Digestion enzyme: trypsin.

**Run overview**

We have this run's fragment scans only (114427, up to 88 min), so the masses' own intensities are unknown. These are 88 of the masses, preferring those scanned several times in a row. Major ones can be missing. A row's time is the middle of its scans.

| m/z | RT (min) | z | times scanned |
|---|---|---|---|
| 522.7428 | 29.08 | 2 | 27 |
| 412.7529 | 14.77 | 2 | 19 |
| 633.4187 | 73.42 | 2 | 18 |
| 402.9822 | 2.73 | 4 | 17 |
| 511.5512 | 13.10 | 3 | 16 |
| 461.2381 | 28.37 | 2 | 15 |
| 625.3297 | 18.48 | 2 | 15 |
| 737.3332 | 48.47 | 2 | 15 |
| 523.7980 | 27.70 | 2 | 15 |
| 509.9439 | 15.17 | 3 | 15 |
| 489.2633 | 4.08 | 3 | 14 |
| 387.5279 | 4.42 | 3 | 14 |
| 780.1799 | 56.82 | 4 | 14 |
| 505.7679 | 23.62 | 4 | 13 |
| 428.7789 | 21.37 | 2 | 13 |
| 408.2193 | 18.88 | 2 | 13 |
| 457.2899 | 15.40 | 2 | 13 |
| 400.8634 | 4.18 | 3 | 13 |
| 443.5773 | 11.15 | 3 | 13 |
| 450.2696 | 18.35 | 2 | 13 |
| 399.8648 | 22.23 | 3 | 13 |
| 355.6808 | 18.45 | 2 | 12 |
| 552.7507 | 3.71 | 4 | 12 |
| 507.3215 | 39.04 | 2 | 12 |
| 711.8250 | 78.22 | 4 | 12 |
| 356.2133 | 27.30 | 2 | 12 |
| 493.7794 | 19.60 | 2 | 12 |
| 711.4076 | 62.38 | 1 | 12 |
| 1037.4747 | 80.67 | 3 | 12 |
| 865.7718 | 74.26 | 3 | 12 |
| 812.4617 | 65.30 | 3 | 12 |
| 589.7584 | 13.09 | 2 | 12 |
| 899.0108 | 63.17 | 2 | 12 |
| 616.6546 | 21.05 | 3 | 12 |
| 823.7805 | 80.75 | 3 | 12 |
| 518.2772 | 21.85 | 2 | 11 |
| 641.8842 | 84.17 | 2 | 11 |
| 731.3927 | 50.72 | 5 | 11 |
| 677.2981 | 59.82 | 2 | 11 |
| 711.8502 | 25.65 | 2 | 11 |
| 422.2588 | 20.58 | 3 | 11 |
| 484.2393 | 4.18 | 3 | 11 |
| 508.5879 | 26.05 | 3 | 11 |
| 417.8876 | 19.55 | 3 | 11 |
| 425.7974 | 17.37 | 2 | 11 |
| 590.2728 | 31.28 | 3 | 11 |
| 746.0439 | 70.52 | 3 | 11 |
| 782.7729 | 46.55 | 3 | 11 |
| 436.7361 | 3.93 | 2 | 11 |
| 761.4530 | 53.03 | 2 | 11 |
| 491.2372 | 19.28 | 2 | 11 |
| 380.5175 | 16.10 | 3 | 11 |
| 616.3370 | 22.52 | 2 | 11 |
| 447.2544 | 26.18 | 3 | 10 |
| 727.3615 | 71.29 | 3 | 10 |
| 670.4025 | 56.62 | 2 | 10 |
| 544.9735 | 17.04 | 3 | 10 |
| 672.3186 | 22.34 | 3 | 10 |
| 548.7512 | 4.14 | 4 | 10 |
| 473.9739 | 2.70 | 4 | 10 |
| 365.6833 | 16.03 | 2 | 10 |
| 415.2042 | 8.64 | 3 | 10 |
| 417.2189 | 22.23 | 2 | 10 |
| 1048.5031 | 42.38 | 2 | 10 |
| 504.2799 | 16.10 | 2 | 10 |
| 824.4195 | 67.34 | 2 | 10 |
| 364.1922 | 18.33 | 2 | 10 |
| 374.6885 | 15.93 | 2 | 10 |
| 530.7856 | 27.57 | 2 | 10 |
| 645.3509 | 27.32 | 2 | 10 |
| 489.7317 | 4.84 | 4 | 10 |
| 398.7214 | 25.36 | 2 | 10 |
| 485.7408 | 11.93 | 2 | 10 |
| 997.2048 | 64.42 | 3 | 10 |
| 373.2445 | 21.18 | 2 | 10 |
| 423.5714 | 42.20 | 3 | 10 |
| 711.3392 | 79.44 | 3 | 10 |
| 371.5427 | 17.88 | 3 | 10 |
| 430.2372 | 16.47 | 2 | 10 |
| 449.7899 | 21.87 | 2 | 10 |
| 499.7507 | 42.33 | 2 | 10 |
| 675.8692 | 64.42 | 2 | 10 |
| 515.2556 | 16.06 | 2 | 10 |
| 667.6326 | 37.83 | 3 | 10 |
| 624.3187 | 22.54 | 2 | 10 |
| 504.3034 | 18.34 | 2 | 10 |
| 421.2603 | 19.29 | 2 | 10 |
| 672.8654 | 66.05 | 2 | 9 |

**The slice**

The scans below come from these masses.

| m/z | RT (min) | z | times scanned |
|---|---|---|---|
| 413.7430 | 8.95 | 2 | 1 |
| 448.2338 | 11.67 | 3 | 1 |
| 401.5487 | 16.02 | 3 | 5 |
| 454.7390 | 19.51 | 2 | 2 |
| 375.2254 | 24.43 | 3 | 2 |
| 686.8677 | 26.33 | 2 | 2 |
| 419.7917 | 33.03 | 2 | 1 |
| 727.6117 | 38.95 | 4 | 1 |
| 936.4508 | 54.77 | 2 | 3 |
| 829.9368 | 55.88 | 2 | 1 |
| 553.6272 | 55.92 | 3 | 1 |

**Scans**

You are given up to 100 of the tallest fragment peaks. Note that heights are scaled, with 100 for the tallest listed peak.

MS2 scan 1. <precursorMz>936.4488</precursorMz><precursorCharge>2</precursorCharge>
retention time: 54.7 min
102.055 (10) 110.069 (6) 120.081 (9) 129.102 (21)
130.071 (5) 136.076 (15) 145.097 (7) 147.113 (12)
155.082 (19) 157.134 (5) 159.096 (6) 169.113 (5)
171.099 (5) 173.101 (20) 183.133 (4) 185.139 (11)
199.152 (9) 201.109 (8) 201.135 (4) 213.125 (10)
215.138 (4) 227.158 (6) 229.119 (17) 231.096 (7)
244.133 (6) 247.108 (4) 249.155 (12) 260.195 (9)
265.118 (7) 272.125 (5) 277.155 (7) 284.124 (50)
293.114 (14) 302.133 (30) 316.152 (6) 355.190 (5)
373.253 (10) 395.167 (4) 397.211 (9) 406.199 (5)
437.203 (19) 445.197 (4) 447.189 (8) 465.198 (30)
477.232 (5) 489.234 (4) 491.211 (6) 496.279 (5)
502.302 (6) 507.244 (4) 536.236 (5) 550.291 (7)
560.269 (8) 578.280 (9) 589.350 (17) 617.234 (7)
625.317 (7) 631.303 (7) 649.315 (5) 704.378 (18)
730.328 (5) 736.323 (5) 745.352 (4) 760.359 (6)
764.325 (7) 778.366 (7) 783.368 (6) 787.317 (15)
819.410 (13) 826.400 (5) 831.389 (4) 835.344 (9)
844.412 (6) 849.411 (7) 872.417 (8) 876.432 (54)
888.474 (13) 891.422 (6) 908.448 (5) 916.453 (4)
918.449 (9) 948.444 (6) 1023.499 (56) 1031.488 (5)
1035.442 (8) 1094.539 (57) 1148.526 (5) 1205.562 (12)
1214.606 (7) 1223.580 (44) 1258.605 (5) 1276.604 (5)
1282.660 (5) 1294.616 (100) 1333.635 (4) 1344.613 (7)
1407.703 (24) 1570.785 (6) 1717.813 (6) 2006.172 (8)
ID: ATEYIAEAFGDDSELLK (prob. 99%)
Labelled peaks:
m/z 147.113: y1+
m/z 260.195: y2+
m/z 589.350: y5+
m/z 704.378: y6+
m/z 819.410: y7+
m/z 876.432: y8+
m/z 1023.499: y9+
m/z 1094.539: y10+
m/z 1223.580: y11+
m/z 1294.616: y12+
m/z 1407.703: y13+
m/z 1570.785: y14+
m/z 302.133: b3+
m/z 465.198: b4+
m/z 578.280: b5+
m/z 649.315: b6+
m/z 778.366: b7+
m/z 849.411: b8+
m/z 129.102: y1-H2O+
m/z 1205.562: y11-H2O+
m/z 1276.604: y12-H2O+
m/z 155.082: b2-H2O+
m/z 284.124: b3-H2O+
m/z 447.189: b4-H2O+
m/z 560.269: b5-H2O+
m/z 631.303: b6-H2O+
m/z 760.359: b7-H2O+
m/z 831.389: b8-H2O+
m/z 145.097: a2+
m/z 437.203: a4+
m/z 550.291: a5+
m/z 231.096: internal-TE
m/z 265.118: internal-EY-CO
m/z 272.125: internal-AEA
m/z 277.155: internal-YI
m/z 293.114: internal-EY
m/z 406.199: internal-EYI
m/z 477.232: internal-EYIA
m/z 507.244: internal-TEYI
m/z 102.055: Imm-E
m/z 120.081: Imm-F
m/z 136.076: Imm-Y

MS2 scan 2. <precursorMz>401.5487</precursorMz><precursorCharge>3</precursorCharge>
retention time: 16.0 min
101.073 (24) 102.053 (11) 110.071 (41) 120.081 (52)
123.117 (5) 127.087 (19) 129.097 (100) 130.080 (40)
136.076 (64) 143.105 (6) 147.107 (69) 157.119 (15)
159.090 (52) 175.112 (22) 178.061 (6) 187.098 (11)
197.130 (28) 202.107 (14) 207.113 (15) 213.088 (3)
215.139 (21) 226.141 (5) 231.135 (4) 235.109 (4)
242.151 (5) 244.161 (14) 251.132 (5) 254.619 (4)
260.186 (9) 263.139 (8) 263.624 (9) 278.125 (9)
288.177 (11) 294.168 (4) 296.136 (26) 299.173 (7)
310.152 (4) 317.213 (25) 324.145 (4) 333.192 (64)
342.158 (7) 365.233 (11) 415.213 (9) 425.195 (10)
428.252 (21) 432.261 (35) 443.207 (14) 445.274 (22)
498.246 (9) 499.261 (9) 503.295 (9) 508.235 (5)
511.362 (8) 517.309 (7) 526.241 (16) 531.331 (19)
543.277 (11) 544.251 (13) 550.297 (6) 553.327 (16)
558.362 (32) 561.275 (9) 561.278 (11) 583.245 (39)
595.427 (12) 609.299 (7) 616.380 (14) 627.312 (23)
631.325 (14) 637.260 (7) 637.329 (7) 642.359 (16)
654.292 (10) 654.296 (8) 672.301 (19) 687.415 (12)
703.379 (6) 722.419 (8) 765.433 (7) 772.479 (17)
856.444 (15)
ID: TGHFTQVVWK (prob. 99%)
Labelled peaks:
m/z 333.192: y2+
m/z 432.261: y3+
m/z 531.331: y4+
m/z 296.136: b3+
m/z 443.207: b4+
m/z 544.251: b5+
m/z 642.359: y5-NH3+
m/z 278.125: b3-H2O+
m/z 425.195: b4-H2O+
m/z 526.241: b5-H2O+
m/z 263.624: b5-H2O++
m/z 654.296: b6-H2O+
m/z 342.158: internal-GHF
m/z 428.252: internal-TQVV
m/z 101.073: Imm-Q
m/z 110.071: Imm-H
m/z 120.081: Imm-F
m/z 159.090: Imm-W

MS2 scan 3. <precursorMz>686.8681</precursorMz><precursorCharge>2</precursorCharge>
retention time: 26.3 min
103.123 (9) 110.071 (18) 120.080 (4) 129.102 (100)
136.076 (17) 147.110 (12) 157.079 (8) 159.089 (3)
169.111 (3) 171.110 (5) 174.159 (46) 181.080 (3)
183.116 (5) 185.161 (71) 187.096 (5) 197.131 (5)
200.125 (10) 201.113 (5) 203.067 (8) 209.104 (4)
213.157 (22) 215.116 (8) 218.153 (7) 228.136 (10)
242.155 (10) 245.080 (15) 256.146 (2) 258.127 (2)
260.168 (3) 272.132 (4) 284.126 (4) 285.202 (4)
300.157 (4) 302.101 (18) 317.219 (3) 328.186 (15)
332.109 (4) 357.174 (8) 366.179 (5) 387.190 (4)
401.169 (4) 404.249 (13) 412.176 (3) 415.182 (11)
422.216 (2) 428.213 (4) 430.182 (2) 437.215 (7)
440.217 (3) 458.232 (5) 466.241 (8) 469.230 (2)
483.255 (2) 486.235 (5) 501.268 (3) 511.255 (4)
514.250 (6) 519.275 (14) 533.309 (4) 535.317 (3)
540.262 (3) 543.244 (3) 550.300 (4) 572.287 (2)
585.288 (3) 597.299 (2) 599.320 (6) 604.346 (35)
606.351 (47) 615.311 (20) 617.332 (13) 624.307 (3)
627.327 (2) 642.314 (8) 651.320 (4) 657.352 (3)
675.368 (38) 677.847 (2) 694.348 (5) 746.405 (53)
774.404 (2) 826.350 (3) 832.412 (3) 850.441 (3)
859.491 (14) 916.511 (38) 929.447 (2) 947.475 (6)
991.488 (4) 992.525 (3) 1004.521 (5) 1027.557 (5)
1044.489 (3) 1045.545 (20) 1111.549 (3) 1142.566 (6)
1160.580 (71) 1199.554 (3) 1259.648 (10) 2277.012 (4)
ID: IVDEGLAGVDSVAK (prob. 99%)
Labelled peaks:
m/z 218.153: y2+
m/z 317.219: y3+
m/z 404.249: y4+
m/z 519.275: y5+
m/z 675.368: y7+
m/z 746.405: y8+
m/z 859.491: y9+
m/z 916.511: y10+
m/z 1045.545: y11+
m/z 1160.580: y12+
m/z 1259.648: y13+
m/z 213.157: b2+
m/z 328.186: b3+
m/z 514.250: b5+
m/z 627.327: b6+
m/z 129.102: y1-H2O+
m/z 501.268: y5-H2O+
m/z 657.352: y7-H2O+
m/z 1027.557: y11-H2O+
m/z 1142.566: y12-H2O+
m/z 572.287: y12-NH3++
m/z 185.161: a2+
m/z 228.136: internal-AGV
m/z 300.157: internal-EGL
m/z 302.101: internal-DEG
m/z 401.169: internal-VDEG
m/z 415.182: internal-DEGL

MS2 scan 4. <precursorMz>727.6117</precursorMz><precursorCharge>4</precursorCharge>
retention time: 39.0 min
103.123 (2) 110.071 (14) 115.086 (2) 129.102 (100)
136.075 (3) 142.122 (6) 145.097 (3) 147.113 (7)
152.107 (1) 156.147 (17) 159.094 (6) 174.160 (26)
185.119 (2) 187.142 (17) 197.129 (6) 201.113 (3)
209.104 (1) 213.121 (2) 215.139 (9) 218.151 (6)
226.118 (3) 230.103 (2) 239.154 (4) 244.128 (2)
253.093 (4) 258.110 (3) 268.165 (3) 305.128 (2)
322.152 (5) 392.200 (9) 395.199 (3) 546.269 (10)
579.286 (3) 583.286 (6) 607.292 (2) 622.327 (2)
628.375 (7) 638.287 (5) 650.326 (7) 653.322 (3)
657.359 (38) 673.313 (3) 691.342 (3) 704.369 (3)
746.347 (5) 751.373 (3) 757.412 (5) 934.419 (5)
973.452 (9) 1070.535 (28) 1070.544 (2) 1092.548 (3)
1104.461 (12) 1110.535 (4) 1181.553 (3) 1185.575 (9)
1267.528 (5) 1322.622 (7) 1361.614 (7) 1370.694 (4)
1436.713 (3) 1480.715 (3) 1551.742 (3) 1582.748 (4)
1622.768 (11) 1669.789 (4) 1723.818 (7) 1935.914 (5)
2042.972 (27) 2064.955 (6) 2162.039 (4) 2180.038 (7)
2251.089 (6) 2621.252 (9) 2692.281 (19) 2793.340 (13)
ID: ITAADALAHPYLSPYHDPTDEPIAEAK with an M+1 precursor (prob. 99%)
Labelled peaks:
m/z 147.113: y1+
m/z 218.151: y2+
m/z 628.375: y6+
m/z 757.412: y7+
m/z 1070.535: y10+
m/z 1185.575: y11+
m/z 1322.622: y12+
m/z 1582.748: y14+
m/z 1669.789: y15+
m/z 973.452: y17++
m/z 2042.972: y18+
m/z 2180.038: y19+
m/z 2251.089: y20+
m/z 2621.252: y24+
m/z 2692.281: y25+
m/z 2793.340: y26+
m/z 215.139: b2+
m/z 129.102: y1-H2O+
m/z 2162.039: y19-H2O+
m/z 197.129: b2-H2O+
m/z 268.165: b3-H2O+
m/z 187.142: a2+
m/z 226.118: internal-TAA-H2O
m/z 244.128: internal-TAA
m/z 258.110: internal-AAD
m/z 110.071: Imm-H
m/z 136.075: Imm-Y

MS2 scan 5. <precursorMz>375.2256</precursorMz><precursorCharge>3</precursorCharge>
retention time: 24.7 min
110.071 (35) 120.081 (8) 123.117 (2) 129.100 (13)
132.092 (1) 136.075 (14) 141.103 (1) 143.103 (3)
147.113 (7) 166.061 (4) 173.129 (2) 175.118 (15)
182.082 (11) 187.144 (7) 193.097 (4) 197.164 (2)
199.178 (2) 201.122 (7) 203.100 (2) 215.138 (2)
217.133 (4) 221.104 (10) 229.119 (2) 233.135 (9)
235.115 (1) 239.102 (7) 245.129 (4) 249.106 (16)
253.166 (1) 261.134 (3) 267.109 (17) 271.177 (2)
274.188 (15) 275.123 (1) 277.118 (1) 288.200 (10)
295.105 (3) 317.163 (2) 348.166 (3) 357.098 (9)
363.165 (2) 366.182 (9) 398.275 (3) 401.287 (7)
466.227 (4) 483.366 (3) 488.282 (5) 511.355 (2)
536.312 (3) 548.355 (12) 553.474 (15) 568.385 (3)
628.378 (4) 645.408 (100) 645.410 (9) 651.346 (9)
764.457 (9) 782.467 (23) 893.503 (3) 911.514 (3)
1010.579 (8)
ID: LVEHPFLIR (prob. 99%)
Labelled peaks:
m/z 175.118: y1+
m/z 288.200: y2+
m/z 401.287: y3+
m/z 548.355: y4+
m/z 645.408: y5+
m/z 782.467: y6+
m/z 911.514: y7+
m/z 1010.579: y8+
m/z 271.177: y2-NH3+
m/z 628.378: y5-NH3+
m/z 893.503: y7-H2O+
m/z 201.122: internal-VE-CO
m/z 217.133: internal-PF-CO
m/z 229.119: internal-VE
m/z 245.129: internal-PF
m/z 267.109: internal-EH
m/z 110.071: Imm-H
m/z 120.081: Imm-F

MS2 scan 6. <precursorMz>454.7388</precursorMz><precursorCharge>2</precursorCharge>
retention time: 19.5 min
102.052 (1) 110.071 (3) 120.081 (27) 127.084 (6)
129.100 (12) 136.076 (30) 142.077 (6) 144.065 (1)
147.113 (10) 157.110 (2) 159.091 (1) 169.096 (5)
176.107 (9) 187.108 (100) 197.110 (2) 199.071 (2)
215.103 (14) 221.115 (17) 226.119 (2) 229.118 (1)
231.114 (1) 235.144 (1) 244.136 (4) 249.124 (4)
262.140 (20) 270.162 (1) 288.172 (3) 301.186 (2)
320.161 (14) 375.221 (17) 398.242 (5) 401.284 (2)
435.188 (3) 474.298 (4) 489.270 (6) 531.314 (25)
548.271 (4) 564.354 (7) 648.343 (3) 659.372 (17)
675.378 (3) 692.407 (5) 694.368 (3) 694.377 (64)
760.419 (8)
ID: DVYGVIDK (prob. 99%)
Labelled peaks:
m/z 147.113: y1+
m/z 262.140: y2+
m/z 375.221: y3+
m/z 531.314: y5+
m/z 694.377: y6+
m/z 215.103: b2+
m/z 435.188: b4+
m/z 187.108: a2+
m/z 229.118: internal-ID
m/z 320.161: internal-VYG
m/z 136.076: Imm-Y

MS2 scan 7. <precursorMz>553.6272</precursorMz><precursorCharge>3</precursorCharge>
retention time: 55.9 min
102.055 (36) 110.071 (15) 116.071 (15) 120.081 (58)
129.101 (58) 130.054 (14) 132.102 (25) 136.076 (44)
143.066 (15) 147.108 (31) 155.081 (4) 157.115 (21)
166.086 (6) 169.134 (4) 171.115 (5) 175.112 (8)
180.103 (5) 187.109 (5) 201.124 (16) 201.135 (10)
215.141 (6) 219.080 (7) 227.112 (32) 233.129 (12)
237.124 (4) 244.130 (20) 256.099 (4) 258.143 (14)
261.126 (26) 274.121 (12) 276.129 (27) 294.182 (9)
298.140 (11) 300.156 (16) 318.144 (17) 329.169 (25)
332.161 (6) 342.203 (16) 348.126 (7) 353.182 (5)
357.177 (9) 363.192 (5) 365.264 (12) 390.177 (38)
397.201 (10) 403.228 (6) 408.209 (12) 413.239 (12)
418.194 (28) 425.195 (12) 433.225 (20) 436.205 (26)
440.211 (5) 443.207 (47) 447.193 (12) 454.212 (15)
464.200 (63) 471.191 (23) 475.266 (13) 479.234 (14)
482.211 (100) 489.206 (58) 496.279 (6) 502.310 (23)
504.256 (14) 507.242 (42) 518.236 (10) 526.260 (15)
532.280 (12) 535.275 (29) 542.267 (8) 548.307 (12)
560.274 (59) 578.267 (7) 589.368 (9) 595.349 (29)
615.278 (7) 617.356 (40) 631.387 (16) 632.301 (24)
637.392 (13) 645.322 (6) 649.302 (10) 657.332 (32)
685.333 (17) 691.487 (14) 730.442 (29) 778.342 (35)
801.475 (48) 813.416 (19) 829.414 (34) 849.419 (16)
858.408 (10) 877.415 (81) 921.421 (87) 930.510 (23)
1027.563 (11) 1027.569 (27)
ID: FQNLEPEAIDLLEK (prob. 99%)
Labelled peaks:
m/z 617.356: y5+
m/z 730.442: y6+
m/z 801.475: y7+
m/z 930.510: y8+
m/z 1027.569: y9+
m/z 276.129: b2+
m/z 390.177: b3+
m/z 632.301: b5+
m/z 858.408: b7+
m/z 129.101: y1-H2O+
m/z 258.143: y2-H2O+
m/z 615.278: b5-NH3+
m/z 102.055: Imm-E
m/z 120.081: Imm-F

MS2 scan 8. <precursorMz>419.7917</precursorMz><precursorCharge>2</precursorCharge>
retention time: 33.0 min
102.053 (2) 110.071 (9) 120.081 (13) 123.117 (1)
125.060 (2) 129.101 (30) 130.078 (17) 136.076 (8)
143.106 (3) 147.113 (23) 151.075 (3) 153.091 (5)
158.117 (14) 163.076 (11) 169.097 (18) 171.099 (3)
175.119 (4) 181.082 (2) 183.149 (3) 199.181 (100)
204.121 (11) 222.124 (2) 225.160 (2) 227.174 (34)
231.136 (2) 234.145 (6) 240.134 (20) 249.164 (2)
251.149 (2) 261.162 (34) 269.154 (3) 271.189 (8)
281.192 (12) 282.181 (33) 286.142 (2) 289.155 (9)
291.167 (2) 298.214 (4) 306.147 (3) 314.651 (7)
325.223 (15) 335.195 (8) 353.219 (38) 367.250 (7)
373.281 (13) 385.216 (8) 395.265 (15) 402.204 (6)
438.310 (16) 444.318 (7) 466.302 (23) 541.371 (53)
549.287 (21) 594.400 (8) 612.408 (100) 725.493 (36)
ID: IIAPALIK (prob. 99%)
Labelled peaks:
m/z 147.113: y1+
m/z 373.281: y3+
m/z 444.318: y4+
m/z 541.371: y5+
m/z 271.189: y5++
m/z 612.408: y6+
m/z 725.493: y7+
m/z 227.174: b2+
m/z 298.214: b3+
m/z 395.265: b4+
m/z 466.302: b5+
m/z 129.101: y1-H2O+
m/z 199.181: a2+
m/z 438.310: a5+
m/z 169.097: internal-AP
m/z 240.134: internal-APA
m/z 282.181: internal-IAP
m/z 353.219: internal-IAPA

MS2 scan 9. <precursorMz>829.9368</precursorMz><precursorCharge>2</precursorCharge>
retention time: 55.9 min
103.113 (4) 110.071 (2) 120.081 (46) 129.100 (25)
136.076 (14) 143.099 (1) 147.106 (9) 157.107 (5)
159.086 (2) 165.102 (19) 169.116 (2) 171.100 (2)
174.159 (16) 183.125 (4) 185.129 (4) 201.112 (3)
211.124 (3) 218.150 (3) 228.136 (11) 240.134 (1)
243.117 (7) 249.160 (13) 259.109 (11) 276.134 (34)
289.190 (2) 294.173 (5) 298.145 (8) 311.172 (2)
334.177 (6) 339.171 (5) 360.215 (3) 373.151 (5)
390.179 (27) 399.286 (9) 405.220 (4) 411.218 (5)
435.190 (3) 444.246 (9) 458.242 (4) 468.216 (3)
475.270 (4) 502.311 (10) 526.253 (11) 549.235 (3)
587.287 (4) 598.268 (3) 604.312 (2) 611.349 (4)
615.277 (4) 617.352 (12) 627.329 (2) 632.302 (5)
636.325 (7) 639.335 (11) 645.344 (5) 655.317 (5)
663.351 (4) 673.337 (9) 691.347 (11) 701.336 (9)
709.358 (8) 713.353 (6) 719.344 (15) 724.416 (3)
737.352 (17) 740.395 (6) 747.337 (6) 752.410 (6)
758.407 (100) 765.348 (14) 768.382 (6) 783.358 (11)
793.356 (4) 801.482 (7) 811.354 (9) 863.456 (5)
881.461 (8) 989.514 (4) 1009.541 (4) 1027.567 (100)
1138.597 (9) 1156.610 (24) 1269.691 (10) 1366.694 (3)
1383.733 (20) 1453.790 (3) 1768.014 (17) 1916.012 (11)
Same neutral mass as scan 7, in a different charge state and at about the same time. The peaks in common include that scan's b2+, b3+, b5+, y5+, y7+ and y9+.
ID: FQNLEPEAIDLLEK (prob. 99%)
Labelled peaks:
m/z 617.352: y5+
m/z 801.482: y7+
m/z 1027.567: y9+
m/z 1156.610: y10+
m/z 1269.691: y11+
m/z 276.134: b2+
m/z 390.179: b3+
m/z 632.302: b5+
m/z 1383.733: b12+
m/z 1009.541: y9-H2O+
m/z 1138.597: y10-H2O+
m/z 259.109: b2-NH3+
m/z 373.151: b3-NH3+
m/z 615.277: b5-NH3+
m/z 1366.694: b12-NH3+
m/z 604.312: a5+
m/z 526.253: internal-PEAID
m/z 639.335: internal-PEAIDL
m/z 120.081: Imm-F

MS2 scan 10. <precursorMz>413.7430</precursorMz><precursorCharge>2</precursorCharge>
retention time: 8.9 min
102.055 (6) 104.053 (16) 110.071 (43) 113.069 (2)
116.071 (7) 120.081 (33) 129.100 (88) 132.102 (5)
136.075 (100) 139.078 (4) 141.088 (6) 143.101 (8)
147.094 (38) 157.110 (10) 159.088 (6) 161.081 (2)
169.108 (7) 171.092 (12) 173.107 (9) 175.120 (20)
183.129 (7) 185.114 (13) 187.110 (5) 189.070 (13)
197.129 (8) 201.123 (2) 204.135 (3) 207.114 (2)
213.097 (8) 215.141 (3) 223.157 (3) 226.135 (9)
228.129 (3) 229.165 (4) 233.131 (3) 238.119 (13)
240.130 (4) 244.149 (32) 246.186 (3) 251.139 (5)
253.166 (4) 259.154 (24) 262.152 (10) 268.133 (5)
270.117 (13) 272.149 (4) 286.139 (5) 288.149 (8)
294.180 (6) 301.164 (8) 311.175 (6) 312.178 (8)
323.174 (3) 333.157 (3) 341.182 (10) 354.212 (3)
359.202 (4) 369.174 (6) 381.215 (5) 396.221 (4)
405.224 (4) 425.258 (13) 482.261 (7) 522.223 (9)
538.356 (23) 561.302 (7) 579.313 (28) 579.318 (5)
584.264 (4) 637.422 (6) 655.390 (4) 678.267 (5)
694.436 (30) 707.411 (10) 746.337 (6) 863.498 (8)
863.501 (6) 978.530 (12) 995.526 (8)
ID: MGVLLHR with an M+1 precursor (prob. 99%)
Labelled peaks:
m/z 175.120: y1+
m/z 312.178: y2+
m/z 425.258: y3+
m/z 538.356: y4+
m/z 637.422: y5+
m/z 694.436: y6+
m/z 189.070: b2+
m/z 157.110: y1-H2O+
m/z 104.053: Imm-M
m/z 110.071: Imm-H

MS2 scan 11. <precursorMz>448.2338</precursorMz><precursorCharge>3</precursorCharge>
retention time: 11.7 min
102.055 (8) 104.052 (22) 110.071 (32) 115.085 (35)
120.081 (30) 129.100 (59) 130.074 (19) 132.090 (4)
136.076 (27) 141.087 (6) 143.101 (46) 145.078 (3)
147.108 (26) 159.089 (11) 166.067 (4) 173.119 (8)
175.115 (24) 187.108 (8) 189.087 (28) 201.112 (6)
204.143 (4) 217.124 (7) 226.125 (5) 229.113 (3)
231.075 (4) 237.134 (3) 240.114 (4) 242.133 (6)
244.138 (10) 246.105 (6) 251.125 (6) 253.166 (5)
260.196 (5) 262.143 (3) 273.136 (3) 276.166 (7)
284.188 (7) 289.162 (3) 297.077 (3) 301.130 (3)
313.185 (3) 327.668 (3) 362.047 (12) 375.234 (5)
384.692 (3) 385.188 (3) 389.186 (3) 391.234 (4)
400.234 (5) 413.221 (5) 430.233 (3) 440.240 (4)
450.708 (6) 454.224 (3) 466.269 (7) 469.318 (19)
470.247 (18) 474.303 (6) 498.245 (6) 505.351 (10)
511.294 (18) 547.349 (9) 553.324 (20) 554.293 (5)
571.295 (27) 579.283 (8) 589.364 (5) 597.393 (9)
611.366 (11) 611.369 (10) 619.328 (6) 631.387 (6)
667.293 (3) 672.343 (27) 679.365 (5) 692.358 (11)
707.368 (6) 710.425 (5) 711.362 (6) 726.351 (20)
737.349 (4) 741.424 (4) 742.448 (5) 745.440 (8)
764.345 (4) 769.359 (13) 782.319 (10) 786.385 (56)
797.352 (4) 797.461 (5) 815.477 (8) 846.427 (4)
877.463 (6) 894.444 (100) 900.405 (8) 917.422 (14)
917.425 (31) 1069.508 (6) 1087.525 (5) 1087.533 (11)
ID: AALGLMNTTGHTR (prob. 99%)
Labelled peaks:
m/z 276.166: y2+
m/z 413.221: y3+
m/z 470.247: y4+
m/z 571.295: y5+
m/z 672.343: y6+
m/z 786.385: y7+
m/z 917.425: y8+
m/z 1087.533: y10+
m/z 313.185: b4+
m/z 130.074: y2-NH3++
m/z 327.668: y6-H2O++
m/z 769.359: y7-NH3+
m/z 384.692: y7-H2O++
m/z 900.405: y8-NH3+
m/z 115.085: a2+
m/z 104.052: Imm-M
m/z 110.071: Imm-H

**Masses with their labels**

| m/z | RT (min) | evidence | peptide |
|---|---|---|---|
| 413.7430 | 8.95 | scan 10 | MGVLLHR with an M+1 precursor |
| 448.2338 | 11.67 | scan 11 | AALGLMNTTGHTR |
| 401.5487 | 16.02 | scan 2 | TGHFTQVVWK |
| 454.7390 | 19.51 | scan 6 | DVYGVIDK |
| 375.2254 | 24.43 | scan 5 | LVEHPFLIR |
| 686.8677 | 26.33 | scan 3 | IVDEGLAGVDSVAK |
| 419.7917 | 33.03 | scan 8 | IIAPALIK |
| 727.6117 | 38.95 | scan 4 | ITAADALAHPYLSPYHDPTDEPIAEAK with an M+1 precursor |
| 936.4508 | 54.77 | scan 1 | ATEYIAEAFGDDSELLK |
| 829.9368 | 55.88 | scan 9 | FQNLEPEAIDLLEK |
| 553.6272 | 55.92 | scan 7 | FQNLEPEAIDLLEK |